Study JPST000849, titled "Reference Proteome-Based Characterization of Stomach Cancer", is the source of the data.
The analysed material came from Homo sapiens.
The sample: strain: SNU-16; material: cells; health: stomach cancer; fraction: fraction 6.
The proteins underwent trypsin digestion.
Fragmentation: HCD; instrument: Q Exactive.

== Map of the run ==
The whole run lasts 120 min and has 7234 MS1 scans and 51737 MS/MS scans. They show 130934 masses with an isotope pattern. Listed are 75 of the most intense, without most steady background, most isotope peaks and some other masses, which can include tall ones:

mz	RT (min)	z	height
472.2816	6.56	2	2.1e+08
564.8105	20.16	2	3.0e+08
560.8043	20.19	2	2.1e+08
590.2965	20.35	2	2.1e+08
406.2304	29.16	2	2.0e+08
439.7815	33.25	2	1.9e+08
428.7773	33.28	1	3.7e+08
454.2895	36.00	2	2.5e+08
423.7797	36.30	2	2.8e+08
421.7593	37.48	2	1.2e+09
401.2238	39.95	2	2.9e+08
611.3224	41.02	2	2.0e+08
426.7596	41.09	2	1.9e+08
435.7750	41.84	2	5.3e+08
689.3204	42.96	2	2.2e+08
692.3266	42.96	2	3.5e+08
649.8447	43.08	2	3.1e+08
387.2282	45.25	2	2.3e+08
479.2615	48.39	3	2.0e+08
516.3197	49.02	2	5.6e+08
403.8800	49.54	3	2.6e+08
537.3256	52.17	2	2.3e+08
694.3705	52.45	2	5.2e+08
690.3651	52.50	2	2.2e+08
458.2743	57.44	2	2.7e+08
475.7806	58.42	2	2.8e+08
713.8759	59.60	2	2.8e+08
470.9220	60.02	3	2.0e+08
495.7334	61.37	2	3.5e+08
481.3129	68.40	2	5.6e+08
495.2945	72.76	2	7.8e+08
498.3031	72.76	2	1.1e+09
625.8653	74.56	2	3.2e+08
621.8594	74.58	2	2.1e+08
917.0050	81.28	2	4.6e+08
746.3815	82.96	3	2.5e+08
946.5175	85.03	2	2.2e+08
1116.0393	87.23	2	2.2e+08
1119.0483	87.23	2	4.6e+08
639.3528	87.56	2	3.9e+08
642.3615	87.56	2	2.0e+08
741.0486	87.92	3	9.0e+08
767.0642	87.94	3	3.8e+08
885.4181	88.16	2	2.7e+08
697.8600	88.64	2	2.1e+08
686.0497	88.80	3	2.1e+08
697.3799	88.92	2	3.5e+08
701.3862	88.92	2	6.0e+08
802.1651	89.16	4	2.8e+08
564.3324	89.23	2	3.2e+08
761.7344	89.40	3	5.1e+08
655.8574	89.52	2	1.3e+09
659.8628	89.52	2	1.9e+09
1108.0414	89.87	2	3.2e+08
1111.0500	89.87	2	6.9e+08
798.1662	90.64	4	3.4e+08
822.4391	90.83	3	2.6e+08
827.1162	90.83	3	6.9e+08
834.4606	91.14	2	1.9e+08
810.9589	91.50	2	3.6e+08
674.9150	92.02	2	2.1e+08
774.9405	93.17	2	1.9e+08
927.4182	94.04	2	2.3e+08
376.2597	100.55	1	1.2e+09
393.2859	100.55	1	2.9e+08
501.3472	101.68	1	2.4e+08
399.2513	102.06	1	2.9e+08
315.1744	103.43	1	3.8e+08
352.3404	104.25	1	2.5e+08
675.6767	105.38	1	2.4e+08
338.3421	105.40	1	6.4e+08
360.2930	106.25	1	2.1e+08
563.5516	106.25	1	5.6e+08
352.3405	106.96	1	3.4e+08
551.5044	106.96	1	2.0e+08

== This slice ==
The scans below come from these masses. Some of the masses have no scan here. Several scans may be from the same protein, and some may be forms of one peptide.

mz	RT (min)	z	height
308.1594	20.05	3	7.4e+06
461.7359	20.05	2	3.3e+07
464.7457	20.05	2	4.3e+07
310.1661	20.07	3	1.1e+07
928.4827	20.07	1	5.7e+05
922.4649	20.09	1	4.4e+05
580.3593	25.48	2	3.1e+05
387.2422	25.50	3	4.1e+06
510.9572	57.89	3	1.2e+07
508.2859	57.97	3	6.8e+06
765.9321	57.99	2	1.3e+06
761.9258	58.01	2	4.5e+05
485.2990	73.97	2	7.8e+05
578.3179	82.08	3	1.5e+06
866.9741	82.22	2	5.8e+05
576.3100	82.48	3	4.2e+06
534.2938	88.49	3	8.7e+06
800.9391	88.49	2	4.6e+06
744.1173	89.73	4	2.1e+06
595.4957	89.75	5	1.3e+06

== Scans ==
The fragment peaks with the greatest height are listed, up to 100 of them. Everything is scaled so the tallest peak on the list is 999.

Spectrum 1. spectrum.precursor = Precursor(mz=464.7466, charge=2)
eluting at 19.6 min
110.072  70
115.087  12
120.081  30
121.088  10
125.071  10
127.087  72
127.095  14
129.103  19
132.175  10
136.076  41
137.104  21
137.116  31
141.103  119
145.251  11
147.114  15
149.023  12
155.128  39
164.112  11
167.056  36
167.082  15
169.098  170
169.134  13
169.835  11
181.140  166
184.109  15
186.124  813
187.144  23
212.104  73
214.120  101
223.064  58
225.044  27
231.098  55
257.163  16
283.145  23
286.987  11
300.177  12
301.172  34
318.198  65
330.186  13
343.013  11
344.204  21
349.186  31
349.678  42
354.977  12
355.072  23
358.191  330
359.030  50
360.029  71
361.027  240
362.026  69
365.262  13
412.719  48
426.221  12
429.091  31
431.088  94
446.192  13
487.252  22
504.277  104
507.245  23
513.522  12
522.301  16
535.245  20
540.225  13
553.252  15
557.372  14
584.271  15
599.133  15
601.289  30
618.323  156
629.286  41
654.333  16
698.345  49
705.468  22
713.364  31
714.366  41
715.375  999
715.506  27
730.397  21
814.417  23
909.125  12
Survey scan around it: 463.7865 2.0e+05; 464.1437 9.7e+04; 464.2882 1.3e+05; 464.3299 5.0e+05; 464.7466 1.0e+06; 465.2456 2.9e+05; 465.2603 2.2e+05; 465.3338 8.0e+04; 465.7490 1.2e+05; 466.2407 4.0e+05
Ranking: {"NVPNWHR[Label:13C(6)]": "confident"}
Protein: GTP-binding nuclear protein Ran (RAN, P62826)
Peak assignments: immonium H = 110.072, y1-NH3 = 164.112, y1 = 181.140, int. PN-CO = 184.109, a2 = 186.124, int. PN = 212.104, b2 = 214.120, y2-NH3 = 301.172, y2 = 318.198, y5-NH3++ = 349.678, y5++ = 358.191, y3-NH3 = 487.252, y3 = 504.277, int. PNWH = 535.245, y4-NH3 = 601.289, y4 = 618.323, y5-NH3 = 698.345, y5 = 715.375

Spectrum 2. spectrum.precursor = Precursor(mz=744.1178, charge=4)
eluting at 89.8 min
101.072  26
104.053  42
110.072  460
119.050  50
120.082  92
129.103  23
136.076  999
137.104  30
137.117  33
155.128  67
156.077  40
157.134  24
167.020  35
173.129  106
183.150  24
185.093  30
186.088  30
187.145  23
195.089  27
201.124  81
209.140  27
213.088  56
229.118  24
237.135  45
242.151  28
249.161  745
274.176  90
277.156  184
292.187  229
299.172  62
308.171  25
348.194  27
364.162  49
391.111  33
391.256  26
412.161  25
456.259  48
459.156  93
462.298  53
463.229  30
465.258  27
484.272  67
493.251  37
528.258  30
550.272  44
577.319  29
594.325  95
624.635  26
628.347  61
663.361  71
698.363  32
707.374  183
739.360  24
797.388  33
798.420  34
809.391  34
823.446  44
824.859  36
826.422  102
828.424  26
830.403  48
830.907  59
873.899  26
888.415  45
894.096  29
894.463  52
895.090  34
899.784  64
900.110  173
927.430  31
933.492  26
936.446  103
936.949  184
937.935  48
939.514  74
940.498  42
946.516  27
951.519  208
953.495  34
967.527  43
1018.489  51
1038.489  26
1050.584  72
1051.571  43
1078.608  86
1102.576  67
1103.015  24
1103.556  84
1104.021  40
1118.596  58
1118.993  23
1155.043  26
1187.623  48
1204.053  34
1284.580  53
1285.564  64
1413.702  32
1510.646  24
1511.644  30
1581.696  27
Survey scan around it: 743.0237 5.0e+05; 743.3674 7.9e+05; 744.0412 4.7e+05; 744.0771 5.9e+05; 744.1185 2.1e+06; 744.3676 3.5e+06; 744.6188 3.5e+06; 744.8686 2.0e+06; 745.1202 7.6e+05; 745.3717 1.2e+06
Ranking: {"YIANLGHGLYPDMDPEHVGAFVDAVHK[Label:13C(6)15N(2)]": "confident"}
Protein: Uroporphyrinogen decarboxylase (UROD, P06132)
Peak assignments: immonium M = 104.053, immonium H = 110.072, immonium F = 120.082, immonium Y = 136.076, y1-H2O = 137.117, y1 = 155.128, int. PD-CO = 185.093, int. AN = 186.088, int. GH = 195.089, int. HV-CO = 209.140, int. PD = 213.088, int. HV = 237.135, a2 = 249.161, y2-H2O = 274.176, b2 = 277.156, y2 = 292.187, int. IAN = 299.172, int. LGH = 308.171, b3 = 348.194, int. PEH = 364.162, y3 = 391.256, int. PDMD = 459.156, y4 = 462.298, int. PEHV = 463.229, y5 = 577.319, y11++ = 594.325, y17+++ = 624.635, y13-H2O++ = 698.363, y13++ = 707.374, b8-NH3 = 809.391, y7 = 823.446, b8 = 826.422, y15++ = 830.403, y15++ iso1 = 830.907, y25+++ = 899.784, y25+++ iso1 = 900.110, y17-H2O++ = 927.430, y9-H2O = 933.492, y17++ = 936.446, y17++ iso1 = 936.949, b9 = 939.514, y9 = 951.519, y10 = 1050.584, b10 = 1102.576

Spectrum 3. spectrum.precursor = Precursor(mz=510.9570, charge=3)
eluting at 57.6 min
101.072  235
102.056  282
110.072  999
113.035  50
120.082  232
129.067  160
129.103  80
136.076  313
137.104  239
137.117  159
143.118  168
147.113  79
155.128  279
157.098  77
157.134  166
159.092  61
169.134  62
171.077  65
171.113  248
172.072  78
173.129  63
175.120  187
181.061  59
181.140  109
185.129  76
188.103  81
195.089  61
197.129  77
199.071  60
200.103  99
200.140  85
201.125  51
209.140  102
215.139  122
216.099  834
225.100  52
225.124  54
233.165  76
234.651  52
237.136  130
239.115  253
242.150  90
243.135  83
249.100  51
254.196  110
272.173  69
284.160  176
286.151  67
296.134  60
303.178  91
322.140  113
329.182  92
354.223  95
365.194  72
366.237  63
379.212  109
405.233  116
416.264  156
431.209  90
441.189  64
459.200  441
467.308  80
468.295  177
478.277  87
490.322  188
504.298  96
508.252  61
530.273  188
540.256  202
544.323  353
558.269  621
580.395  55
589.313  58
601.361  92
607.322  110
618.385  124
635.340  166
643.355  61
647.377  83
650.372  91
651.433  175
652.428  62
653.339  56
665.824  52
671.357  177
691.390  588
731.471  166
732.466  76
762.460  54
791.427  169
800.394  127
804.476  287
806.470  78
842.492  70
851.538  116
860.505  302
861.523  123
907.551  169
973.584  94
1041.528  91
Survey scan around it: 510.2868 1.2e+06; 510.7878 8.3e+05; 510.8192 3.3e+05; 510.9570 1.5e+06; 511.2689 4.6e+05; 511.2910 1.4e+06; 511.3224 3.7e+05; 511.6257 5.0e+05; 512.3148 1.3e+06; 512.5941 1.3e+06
Ranking: {"HTGYVIELQHVVK[Label:13C(6)15N(2)]": "confident"}
Protein: Glutamine--tRNA ligase (QARS1, P47897)
Peak assignments: immonium Q = 101.072, immonium E = 102.056, immonium H = 110.072, immonium Y = 136.076, y1-H2O = 137.117, y1 = 155.128, b2 = 239.115, y2 = 254.196, b3 = 296.134, int. TGY = 322.140, int. QHV = 365.194, y6++ = 366.237, int. LQH = 379.212, b4-H2O = 441.189, b4 = 459.200, int. LQHV = 478.277, y4 = 490.322, int. ELQH = 508.252, a5 = 530.273, b5-H2O = 540.256, b5 = 558.269, y5-NH3 = 601.361, y5 = 618.385, a6 = 643.355, b6-H2O = 653.339, b6 = 671.357, y6 = 731.471, b7 = 800.394, y7-H2O = 842.492, y7 = 860.505, y8 = 973.584, b9 = 1041.528

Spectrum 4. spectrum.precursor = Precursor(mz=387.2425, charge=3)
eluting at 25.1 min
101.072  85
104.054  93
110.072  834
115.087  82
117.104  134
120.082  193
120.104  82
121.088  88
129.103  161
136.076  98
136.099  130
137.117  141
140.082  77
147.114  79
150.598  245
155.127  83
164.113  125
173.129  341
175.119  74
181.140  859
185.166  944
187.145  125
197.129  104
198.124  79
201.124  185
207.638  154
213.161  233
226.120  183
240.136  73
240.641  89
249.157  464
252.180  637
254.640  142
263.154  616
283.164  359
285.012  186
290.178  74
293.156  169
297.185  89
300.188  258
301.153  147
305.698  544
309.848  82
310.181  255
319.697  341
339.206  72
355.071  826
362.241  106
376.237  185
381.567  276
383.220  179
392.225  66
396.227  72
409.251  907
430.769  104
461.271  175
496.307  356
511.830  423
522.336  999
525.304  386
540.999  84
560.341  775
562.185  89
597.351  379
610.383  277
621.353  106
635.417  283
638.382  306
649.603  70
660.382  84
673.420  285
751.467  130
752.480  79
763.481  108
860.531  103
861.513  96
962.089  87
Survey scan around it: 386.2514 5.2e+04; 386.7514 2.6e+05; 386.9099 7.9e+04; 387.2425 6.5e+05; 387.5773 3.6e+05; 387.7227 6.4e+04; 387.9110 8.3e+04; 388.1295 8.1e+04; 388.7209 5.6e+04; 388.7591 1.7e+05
Ranking: {"HR[Label:13C(6)]PQLLVER[Label:13C(6)]": "confident"}
Protein: Glutamine--tRNA ligase (QARS1, P47897)
Peak assignments: immonium Q = 101.072, immonium H = 110.072, b2++ = 150.598, y1-NH3 = 164.113, y1 = 181.140, int. LV-CO = 185.166, int. PQ-CO = 198.124, int. LV = 213.161, int. PQ = 226.120, b4-NH3++ = 254.640, b4++ = 263.154, b2-NH3 = 283.164, y2-NH3 = 293.156, b2 = 300.188, y2 = 310.181, b5++ = 319.697, int. PQL = 339.206, b6++ = 376.237, prec-NH3+++ = 381.567, y3-NH3 = 392.225, y3 = 409.251, y7++ = 430.769, y8++ = 511.830, y4 = 522.336, b4 = 525.304, b5-NH3 = 621.353, y5 = 635.417, b5 = 638.382, b6 = 751.467, y6 = 763.481, y7 = 860.531

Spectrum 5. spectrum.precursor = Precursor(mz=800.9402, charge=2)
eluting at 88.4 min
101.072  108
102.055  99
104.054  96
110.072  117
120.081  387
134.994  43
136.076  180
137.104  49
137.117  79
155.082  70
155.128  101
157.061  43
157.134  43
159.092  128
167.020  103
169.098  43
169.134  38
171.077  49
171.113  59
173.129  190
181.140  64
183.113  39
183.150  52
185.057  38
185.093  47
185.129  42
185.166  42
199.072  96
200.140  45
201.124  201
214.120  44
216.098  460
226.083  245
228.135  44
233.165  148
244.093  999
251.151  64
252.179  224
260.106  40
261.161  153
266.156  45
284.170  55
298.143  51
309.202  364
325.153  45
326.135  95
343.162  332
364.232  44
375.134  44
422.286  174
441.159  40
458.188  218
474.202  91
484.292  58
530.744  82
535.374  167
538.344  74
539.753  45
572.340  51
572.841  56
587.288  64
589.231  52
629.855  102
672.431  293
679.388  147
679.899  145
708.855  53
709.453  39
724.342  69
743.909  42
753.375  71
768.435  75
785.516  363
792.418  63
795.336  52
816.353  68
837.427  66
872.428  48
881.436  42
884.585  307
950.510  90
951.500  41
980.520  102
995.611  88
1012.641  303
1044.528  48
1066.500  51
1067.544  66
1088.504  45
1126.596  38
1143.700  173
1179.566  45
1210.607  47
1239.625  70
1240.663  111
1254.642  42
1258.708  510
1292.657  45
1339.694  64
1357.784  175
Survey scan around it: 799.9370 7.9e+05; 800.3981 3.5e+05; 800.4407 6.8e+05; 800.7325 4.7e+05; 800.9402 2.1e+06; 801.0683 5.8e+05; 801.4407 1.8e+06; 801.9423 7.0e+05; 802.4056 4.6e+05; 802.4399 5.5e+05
Ranking: {"NEVDMQVLHLLGPK[Label:13C(6)15N(2)]": "confident"}
Protein: Glutamine--tRNA ligase (QARS1, P47897)
Peak assignments: immonium Q = 101.072, immonium E = 102.055, immonium M = 104.054, immonium H = 110.072, y1-H2O = 137.117, int. GP = 155.082, y1 = 155.128, int. LG = 171.113, int. QV-CO = 200.140, a2 = 216.098, b2-H2O = 226.083, int. QV = 228.135, b2 = 244.093, int. LH = 251.151, y2 = 252.179, int. MQ = 260.106, y3 = 309.202, b3-H2O = 325.153, b3-NH3 = 326.135, b3 = 343.162, int. LHL = 364.232, int. DMQ = 375.134, y4 = 422.286, b4-NH3 = 441.159, b4 = 458.188, int. VDMQ = 474.202, y5 = 535.374, y10++ = 572.340, y10++ iso1 = 572.841, b5 = 589.231, y11++ = 629.855, y6 = 672.431, y12++ = 679.388, y13++ = 743.909, y7 = 785.516, prec-NH3++ = 792.418, b7 = 816.353, y8 = 884.585, y9-NH3 = 995.611, y9 = 1012.641, b9 = 1066.500, y10 = 1143.700, b10 = 1179.566, y11 = 1258.708, b11 = 1292.657, y12 = 1357.784

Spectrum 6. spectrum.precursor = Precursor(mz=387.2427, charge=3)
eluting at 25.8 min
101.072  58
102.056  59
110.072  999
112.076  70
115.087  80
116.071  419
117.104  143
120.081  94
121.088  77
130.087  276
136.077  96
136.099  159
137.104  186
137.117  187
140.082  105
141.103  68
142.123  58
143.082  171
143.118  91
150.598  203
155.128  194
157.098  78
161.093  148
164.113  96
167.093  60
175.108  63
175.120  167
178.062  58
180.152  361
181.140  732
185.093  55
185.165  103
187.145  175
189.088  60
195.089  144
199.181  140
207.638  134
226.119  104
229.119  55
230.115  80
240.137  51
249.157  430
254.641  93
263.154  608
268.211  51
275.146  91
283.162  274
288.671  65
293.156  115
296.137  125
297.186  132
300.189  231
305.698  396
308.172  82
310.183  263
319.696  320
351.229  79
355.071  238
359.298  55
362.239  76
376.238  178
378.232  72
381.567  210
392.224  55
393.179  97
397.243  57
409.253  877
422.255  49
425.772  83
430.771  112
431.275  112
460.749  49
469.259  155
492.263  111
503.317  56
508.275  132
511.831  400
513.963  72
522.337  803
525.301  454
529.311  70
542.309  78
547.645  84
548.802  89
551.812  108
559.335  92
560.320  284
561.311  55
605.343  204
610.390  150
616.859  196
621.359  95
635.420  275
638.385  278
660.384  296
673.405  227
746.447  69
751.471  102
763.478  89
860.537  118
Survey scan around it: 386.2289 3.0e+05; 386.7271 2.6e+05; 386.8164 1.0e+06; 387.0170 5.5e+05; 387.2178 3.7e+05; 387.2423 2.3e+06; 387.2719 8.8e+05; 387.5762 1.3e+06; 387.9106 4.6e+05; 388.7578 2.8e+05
The same precursor as scan 4. Shared peaks include scan 4's y2, y3, y4, y5, y6, y7, y7++ and y8++.
Ranking: {"HR[Label:13C(6)]PQLLVER[Label:13C(6)]": "confident"}
Protein: Glutamine--tRNA ligase (QARS1, P47897)
Peak assignments: immonium Q = 101.072, immonium E = 102.056, immonium H = 110.072, b2++ = 150.598, y1-NH3 = 164.113, y1 = 181.140, int. PQ = 226.119, int. VE = 229.119, b4-NH3++ = 254.641, b4++ = 263.154, b2-NH3 = 283.162, y2-NH3 = 293.156, b2 = 300.189, y2 = 310.183, b5++ = 319.696, b6++ = 376.238, prec-NH3+++ = 381.567, y3-NH3 = 392.224, b3 = 397.243, y3 = 409.253, y7-NH3++ = 422.255, b7++ = 425.772, y7++ = 430.771, y7++ iso1 = 431.275, y8-NH3++ = 503.317, b4-NH3 = 508.275, y8++ = 511.831, y4 = 522.337, b4 = 525.301, a5 = 610.390, b5-NH3 = 621.359, y5 = 635.420, b5 = 638.385, y6-NH3 = 746.447, b6 = 751.471, y6 = 763.478, y7 = 860.537

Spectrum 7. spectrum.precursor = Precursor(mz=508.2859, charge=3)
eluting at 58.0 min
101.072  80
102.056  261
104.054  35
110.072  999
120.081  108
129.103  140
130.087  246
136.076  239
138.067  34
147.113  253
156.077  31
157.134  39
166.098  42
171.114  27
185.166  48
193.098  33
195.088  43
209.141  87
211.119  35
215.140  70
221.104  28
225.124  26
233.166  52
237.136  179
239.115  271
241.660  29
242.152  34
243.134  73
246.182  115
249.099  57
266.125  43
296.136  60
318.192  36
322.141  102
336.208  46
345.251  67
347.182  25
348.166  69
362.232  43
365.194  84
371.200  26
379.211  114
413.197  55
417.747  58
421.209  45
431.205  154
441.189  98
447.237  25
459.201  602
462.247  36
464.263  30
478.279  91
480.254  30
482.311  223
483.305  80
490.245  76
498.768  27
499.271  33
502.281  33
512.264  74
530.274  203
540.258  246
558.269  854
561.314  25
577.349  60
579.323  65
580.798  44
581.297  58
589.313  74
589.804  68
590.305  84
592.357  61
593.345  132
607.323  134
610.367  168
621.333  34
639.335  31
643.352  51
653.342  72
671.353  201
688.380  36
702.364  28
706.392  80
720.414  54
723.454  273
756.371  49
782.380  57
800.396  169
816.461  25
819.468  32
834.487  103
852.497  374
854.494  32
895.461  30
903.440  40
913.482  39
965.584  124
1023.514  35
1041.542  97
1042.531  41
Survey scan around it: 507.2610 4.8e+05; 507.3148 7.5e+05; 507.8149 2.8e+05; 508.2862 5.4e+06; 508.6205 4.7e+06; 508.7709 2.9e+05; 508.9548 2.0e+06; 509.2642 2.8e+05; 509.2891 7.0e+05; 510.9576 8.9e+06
Against scan 3, the neutral mass is about 8.01 Da lighter. Recurring here: scan 3's b2, b3, b4, b5, b6, b7 and b9. Shifted by that mass: scan 3's y1 to 147.113, y2 to 246.182, y4 to 482.311, y5 to 610.367, y6 to 723.454.
Ranking: {"HTGYVIELQHVVK": "confident"}
Protein: Glutamine--tRNA ligase (QARS1, P47897)
Peak assignments: immonium Q = 101.072, immonium E = 102.056, immonium H = 110.072, y1-H2O = 129.103, y1-NH3 = 130.087, immonium Y = 136.076, y1 = 147.113, int. HV-CO = 209.141, a2 = 211.119, int. IE-CO = 215.140, b2-H2O = 221.104, int. IE-H2O = 225.124, int. HV = 237.136, b2 = 239.115, y4++ = 241.660, int. LQ = 242.152, int. IE = 243.134, y2 = 246.182, int. QH = 266.125, b3 = 296.136, int. TGY = 322.141, y3 = 345.251, y6++ = 362.232, int. QHV = 365.194, int. LQH = 379.211, y7-H2O++ = 417.747, int. TGYV = 421.209, a4 = 431.205, b4-H2O = 441.189, b4 = 459.201, int. QHVV = 464.263, int. LQHV = 478.279, y4 = 482.311, prec-H2O+++ = 502.281, b9-H2O++ = 512.264, a5 = 530.274, b5-H2O = 540.258, b5 = 558.269, b10-H2O++ = 580.798, b10-H2O++ iso1 = 581.297, b10++ = 589.804, b10++ iso1 = 590.305, y5-NH3 = 593.345, y5 = 610.367, b11++ = 639.335, b6-H2O = 653.342, b6 = 671.353, y6 = 723.454, b7-H2O = 782.380, b7 = 800.396, y7-H2O = 834.487, y7 = 852.497, b8 = 913.482, y8 = 965.584, b9 = 1041.542

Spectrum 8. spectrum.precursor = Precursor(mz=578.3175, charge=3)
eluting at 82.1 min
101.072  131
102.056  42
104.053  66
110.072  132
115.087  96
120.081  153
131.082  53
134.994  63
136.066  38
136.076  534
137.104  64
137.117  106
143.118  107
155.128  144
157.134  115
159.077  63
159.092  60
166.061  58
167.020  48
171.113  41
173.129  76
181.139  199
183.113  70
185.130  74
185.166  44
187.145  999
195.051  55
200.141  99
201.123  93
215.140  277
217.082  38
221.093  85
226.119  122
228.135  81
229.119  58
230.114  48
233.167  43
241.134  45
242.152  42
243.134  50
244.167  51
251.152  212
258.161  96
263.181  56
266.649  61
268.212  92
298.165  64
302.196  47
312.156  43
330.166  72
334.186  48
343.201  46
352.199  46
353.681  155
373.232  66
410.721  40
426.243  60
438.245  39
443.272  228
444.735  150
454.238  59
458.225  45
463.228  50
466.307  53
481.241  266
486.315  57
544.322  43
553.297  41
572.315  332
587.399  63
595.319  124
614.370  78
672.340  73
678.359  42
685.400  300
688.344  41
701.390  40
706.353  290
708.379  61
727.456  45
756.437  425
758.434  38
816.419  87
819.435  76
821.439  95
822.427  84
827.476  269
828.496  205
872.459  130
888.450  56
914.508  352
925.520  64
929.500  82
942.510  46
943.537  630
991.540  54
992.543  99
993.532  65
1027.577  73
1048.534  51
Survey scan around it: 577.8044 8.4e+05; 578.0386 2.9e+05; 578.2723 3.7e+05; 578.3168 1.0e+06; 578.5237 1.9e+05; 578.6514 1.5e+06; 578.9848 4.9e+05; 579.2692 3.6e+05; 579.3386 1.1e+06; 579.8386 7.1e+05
Ranking: {"IHTEPQLSAALEYVR[Label:13C(6)]": "confident"}
Protein: Glutamine--tRNA ligase (QARS1, P47897)
Peak assignments: immonium Q = 101.072, immonium E = 102.056, immonium H = 110.072, immonium Y = 136.076, y1 = 181.139, int. SAA = 230.114, b2 = 251.152, y2-NH3 = 263.181, b3-H2O = 334.186, y5++ = 343.201, b3 = 352.199, b6++ = 353.681, y3-NH3 = 426.243, y3 = 443.272, b8-H2O++ = 444.735, b4-H2O = 463.228, b4 = 481.241, y4 = 572.315, a6 = 678.359, y5 = 685.400, b6-H2O = 688.344, b6 = 706.353, y6 = 756.437, b7 = 819.435, y7 = 827.476, y8 = 914.508

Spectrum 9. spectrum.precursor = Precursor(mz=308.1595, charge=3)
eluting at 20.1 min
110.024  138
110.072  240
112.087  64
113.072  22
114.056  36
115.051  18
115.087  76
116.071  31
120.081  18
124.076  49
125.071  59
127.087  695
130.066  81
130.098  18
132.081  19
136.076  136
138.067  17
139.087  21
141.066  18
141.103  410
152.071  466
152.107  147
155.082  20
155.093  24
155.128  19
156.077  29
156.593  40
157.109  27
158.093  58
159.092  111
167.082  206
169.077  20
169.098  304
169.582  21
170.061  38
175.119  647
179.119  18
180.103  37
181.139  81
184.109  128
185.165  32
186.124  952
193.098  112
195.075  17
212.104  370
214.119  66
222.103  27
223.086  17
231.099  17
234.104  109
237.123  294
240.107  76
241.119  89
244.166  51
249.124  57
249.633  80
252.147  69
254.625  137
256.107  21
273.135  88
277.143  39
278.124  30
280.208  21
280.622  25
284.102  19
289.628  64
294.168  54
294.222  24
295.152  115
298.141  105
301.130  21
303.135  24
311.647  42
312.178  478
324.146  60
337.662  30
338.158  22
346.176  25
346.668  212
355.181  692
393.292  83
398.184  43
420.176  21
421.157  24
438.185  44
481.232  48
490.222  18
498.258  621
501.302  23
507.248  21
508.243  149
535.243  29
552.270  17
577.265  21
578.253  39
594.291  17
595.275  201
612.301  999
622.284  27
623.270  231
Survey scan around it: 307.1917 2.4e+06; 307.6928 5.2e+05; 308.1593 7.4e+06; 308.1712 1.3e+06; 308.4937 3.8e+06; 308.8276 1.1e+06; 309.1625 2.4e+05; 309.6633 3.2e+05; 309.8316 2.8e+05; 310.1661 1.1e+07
Against scan 1, this peptide measures about 6.02 Da lighter. Recurring here: scan 1's b2. Moved by the same mass, divided by the ion's charge: scan 1's y1 to 175.119, y2 to 312.178, y3 to 498.258, y4 to 612.301, y5++ to 355.181.
Ranking: {"NVPNWHR": "confident"}
Protein: GTP-binding nuclear protein Ran (RAN, P62826)
Peak assignments: immonium H = 110.072, immonium R-NH3 = 112.087, y2++ = 156.593, y1-H2O = 157.109, y1-NH3 = 158.093, immonium W = 159.092, y1 = 175.119, int. PN-CO = 184.109, a2 = 186.124, int. PN = 212.104, b2 = 214.119, y5+++ = 237.123, y3-NH3++ = 241.119, y3++ = 249.633, int. NW-CO = 273.135, y2-H2O = 294.168, y2-NH3 = 295.152, y4-NH3++ = 298.141, int. NW = 301.130, y2 = 312.178, int. WH = 324.146, y5-NH3++ = 346.668, y5++ = 355.181, int. PNW = 398.184, y3-NH3 = 481.232, y3 = 498.258, int. PNWH = 535.243, y4-H2O = 594.291, y4-NH3 = 595.275, y4 = 612.301

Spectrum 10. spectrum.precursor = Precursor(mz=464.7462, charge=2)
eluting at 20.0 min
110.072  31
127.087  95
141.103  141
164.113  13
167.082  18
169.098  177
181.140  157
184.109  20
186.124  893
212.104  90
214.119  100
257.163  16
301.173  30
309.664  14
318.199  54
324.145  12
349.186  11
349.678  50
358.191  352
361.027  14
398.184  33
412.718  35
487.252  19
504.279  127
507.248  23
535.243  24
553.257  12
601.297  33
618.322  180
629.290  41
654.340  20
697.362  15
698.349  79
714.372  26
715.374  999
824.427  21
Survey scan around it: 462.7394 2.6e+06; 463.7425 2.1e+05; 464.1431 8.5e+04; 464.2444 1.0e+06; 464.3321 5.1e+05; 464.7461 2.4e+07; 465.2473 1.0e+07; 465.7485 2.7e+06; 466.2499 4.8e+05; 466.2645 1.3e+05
The same precursor as scan 1 and at about the same time. Shared peaks include scan 1's b2, y1, y2, y3, y4, y5 and y5++.
Ranking: {"NVPNWHR[Label:13C(6)]": "confident"}
Protein: GTP-binding nuclear protein Ran (RAN, P62826)
Peak assignments: immonium H = 110.072, y1-NH3 = 164.113, y1 = 181.140, int. PN-CO = 184.109, a2 = 186.124, int. PN = 212.104, b2 = 214.119, y2-NH3 = 301.173, y4++ = 309.664, y2 = 318.199, int. WH = 324.145, y5-NH3++ = 349.678, y5++ = 358.191, int. PNW = 398.184, y3-NH3 = 487.252, y3 = 504.279, int. PNWH = 535.243, y4-NH3 = 601.297, y4 = 618.322, y5-NH3 = 698.349, y5 = 715.374

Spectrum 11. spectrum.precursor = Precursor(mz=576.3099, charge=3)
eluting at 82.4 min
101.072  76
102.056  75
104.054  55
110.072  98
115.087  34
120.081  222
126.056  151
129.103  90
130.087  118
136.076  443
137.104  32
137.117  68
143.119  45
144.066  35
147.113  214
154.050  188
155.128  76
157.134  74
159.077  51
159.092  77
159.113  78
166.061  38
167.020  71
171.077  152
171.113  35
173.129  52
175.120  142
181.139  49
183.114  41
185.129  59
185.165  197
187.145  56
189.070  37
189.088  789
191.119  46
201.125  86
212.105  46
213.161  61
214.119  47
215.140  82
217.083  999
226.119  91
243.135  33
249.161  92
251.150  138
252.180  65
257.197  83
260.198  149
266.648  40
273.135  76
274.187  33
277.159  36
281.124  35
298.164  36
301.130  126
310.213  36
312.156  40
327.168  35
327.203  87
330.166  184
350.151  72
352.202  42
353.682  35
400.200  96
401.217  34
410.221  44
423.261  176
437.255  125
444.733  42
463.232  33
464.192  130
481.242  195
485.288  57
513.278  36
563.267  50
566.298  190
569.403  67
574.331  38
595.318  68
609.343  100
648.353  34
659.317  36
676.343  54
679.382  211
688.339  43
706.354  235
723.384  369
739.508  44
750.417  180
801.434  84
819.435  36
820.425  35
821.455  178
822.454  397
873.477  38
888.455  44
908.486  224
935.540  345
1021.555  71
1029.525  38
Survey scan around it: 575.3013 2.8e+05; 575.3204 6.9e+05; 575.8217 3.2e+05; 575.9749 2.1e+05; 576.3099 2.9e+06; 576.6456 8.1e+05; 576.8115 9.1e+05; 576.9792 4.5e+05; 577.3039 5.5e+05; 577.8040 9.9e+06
Relative to scan 8, the neutral mass is about 6.02 Da lighter. Shared peaks include scan 8's b2, b3, b4, b6, b6++ and b7. Shifted by that mass: scan 8's y1 to 175.120, y3 to 437.255, y4 to 566.298, y5 to 679.382, y6 to 750.417.
Ranking: {"IHTEPQLSAALEYVR": "confident"}
Protein: Glutamine--tRNA ligase (QARS1, P47897)
Peak assignments: immonium Q = 101.072, immonium E = 102.056, immonium H = 110.072, immonium Y = 136.076, y1 = 175.120, b2 = 251.150, y2 = 274.187, b3 = 352.202, b6++ = 353.682, b7-H2O++ = 401.217, b7++ = 410.221, y3 = 437.255, b8-H2O++ = 444.733, b4-H2O = 463.232, b4 = 481.242, y4 = 566.298, y5 = 679.382, b6-H2O = 688.339, b6 = 706.354, y6 = 750.417, b7-H2O = 801.434, b7 = 819.435, y7 = 821.455, b8-H2O = 888.455, y8 = 908.486, y9 = 1021.555

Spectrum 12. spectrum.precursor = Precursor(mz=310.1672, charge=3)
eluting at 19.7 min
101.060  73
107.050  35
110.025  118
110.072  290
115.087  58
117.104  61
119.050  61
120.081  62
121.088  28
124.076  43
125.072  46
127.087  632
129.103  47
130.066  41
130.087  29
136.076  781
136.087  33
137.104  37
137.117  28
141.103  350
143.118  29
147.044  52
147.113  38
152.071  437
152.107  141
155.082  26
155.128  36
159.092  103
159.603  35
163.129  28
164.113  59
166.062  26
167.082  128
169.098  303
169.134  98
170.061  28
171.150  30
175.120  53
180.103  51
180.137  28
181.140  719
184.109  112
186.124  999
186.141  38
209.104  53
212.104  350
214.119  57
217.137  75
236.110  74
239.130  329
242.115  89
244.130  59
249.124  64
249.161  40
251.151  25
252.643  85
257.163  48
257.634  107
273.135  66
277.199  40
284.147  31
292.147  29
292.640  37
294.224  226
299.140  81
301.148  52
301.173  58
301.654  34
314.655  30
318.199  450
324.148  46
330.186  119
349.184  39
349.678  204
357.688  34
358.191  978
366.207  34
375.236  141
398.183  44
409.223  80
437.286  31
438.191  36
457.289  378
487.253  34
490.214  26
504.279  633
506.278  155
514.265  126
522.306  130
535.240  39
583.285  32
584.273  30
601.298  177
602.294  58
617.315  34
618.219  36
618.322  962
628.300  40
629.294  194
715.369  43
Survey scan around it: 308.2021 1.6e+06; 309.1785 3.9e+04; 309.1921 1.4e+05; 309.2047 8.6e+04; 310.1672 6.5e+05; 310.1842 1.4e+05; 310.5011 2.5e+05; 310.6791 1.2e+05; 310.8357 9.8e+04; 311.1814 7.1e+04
The same neutral mass as scan 1, in a different charge state and at about the same time. The peaks in common include scan 1's b2, y1, y2, y3, y4, y5 and y5++.
Ranking: {"NVPNWHR[Label:13C(6)]": "confident"}
Protein: GTP-binding nuclear protein Ran (RAN, P62826)
Peak assignments: immonium H = 110.072, immonium W = 159.092, y2++ = 159.603, y1-H2O = 163.129, y1-NH3 = 164.113, y1 = 181.140, int. PN-CO = 184.109, a2 = 186.124, int. PN = 212.104, b2 = 214.119, y5+++ = 239.130, y3-NH3++ = 244.130, y3++ = 252.643, y4-NH3++ = 301.148, y2-NH3 = 301.173, y2 = 318.199, int. WH = 324.148, y5-NH3++ = 349.678, y5++ = 358.191, int. PNW = 398.183, int. NWH = 438.191, y3-NH3 = 487.253, y3 = 504.279, int. PNWH = 535.240, y4-NH3 = 601.298, y4 = 618.322, y5 = 715.369

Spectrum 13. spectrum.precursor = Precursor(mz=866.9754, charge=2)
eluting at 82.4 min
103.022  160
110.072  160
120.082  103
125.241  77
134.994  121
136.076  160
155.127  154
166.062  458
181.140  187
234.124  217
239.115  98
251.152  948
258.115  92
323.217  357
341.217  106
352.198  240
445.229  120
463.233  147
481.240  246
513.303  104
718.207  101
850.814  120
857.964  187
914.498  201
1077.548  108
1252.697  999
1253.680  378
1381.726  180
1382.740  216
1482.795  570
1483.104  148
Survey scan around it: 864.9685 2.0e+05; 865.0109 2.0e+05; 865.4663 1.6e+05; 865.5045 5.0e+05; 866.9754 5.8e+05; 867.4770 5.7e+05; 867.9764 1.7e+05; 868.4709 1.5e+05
The same neutral mass as scan 8, at another charge and at about the same time. Recurring here: that scan's b2, b3, b4, y1 and y8.
Ranking: {"IHTEPQLSAALEYVR[Label:13C(6)]": "probable"}
Protein: Glutamine--tRNA ligase (QARS1, P47897)
Peak assignments: immonium H = 110.072, immonium Y = 136.076, y1 = 181.140, int. HT = 239.115, b2 = 251.152, b3 = 352.198, b8-NH3++ = 445.229, b4-H2O = 463.233, b4 = 481.240, prec-H2O++ = 857.964, y8 = 914.498, y11 = 1252.697, y12 = 1381.726, y12 iso1 = 1382.740, y13 = 1482.795

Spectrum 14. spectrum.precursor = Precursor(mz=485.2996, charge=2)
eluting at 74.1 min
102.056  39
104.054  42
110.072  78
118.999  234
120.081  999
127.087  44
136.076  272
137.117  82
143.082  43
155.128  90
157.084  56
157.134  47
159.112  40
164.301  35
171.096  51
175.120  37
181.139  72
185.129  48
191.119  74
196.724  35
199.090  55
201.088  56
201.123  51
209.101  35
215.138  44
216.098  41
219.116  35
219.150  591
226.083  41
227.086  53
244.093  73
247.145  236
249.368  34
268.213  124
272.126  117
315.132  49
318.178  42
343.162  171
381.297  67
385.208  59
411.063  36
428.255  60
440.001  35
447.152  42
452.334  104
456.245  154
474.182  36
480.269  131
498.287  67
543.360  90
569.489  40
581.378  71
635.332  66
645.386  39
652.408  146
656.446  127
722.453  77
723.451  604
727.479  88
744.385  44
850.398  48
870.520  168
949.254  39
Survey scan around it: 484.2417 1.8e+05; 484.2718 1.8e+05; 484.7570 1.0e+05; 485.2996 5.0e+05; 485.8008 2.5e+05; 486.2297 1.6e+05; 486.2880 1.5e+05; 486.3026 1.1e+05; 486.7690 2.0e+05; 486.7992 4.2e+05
Ranking: {"VFAAEALLK[Label:13C(6)15N(2)]": "confident"}
Protein: Chromobox protein homolog 8 (CBX8, Q9HC52)
Peak assignments: immonium E = 102.056, immonium F = 120.081, y1-H2O = 137.117, int. AA = 143.082, y1 = 155.128, int. AL-CO = 157.134, int. AL = 185.129, int. FA-CO = 191.119, int. AE = 201.088, int. FA = 219.116, a2 = 219.150, b2 = 247.145, y2 = 268.213, int. AAE = 272.126, int. AAEA = 343.162, y3 = 381.297, int. AEAL = 385.208, y4 = 452.334, y5 = 581.378, y7 = 723.451, y8 = 870.520

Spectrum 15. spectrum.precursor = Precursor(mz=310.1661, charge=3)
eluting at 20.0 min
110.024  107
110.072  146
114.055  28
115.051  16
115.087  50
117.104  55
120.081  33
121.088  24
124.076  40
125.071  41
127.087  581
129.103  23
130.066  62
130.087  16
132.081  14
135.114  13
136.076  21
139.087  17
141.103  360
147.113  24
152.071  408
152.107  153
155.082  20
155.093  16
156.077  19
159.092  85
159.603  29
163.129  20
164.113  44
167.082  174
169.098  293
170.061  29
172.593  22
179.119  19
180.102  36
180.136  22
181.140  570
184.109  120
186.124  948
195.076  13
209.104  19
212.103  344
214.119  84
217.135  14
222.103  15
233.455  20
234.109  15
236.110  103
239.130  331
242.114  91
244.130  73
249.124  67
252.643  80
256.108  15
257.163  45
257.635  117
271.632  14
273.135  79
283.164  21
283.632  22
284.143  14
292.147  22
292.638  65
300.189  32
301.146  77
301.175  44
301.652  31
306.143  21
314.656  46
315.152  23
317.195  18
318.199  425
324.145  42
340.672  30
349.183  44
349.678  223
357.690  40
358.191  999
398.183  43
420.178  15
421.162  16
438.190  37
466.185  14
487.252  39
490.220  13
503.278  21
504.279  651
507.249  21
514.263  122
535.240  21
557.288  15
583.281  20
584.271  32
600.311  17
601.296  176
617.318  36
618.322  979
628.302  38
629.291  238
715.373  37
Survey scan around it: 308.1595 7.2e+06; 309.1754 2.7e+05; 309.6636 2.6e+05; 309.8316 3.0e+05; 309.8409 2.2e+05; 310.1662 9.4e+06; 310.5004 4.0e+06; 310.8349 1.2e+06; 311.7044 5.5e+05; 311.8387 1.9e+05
Same neutral mass as scan 10, at another charge and at about the same time. Shared peaks include scan 10's b2, y1, y2, y3, y4, y5 and y5++.
Ranking: {"NVPNWHR[Label:13C(6)]": "confident"}
Protein: GTP-binding nuclear protein Ran (RAN, P62826)
Peak assignments: immonium H = 110.072, immonium W = 159.092, y2++ = 159.603, y1-H2O = 163.129, y1-NH3 = 164.113, y1 = 181.140, int. PN-CO = 184.109, a2 = 186.124, int. PN = 212.103, b2 = 214.119, y5+++ = 239.130, y3-NH3++ = 244.130, y3++ = 252.643, y2-H2O = 300.189, y2-NH3 = 301.175, y2 = 318.199, int. WH = 324.145, y5-NH3++ = 349.678, y5++ = 358.191, int. PNW = 398.183, int. NWH = 438.190, y3-NH3 = 487.252, y3 = 504.279, int. PNWH = 535.240, y4-H2O = 600.311, y4-NH3 = 601.296, y4 = 618.322, y5 = 715.373

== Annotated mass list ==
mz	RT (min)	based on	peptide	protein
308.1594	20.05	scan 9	NVPNWHR	RAN
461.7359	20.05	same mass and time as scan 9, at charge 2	NVPNWHR	RAN
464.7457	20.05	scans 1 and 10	NVPNWHR[Label:13C(6)]	RAN
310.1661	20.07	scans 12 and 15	NVPNWHR[Label:13C(6)]	RAN
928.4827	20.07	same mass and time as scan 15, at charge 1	NVPNWHR[Label:13C(6)]	RAN
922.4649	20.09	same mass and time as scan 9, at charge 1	NVPNWHR	RAN
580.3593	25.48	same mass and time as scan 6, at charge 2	HR[Label:13C(6)]PQLLVER[Label:13C(6)]	QARS1
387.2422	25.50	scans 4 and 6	HR[Label:13C(6)]PQLLVER[Label:13C(6)]	QARS1
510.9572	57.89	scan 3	HTGYVIELQHVVK[Label:13C(6)15N(2)]	QARS1
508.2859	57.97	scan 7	HTGYVIELQHVVK	QARS1
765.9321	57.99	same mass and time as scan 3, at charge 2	HTGYVIELQHVVK[Label:13C(6)15N(2)]	QARS1
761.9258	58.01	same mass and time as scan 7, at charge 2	HTGYVIELQHVVK	QARS1
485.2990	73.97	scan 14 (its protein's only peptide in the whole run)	VFAAEALLK[Label:13C(6)15N(2)]	CBX8 (rests on one peptide)
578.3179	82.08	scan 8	IHTEPQLSAALEYVR[Label:13C(6)]	QARS1
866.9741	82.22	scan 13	IHTEPQLSAALEYVR[Label:13C(6)]	QARS1
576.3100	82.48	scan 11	IHTEPQLSAALEYVR	QARS1
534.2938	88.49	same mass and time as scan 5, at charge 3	NEVDMQVLHLLGPK[Label:13C(6)15N(2)]	QARS1
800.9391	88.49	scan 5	NEVDMQVLHLLGPK[Label:13C(6)15N(2)]	QARS1
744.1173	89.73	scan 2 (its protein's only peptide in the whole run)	YIANLGHGLYPDMDPEHVGAFVDAVHK[Label:13C(6)15N(2)]	UROD (rests on one peptide)
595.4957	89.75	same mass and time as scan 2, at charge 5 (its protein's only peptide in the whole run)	YIANLGHGLYPDMDPEHVGAFVDAVHK[Label:13C(6)15N(2)]	UROD (rests on one peptide)

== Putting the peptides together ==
- Scans 3, 4, 5, 6, 7, 8, 11 and 13: 4 peptides of Glutamine--tRNA ligase (QARS1, P47897). These scans cover residues 81-95, 133-141, 167-180 and 640-652 of its 775 residues.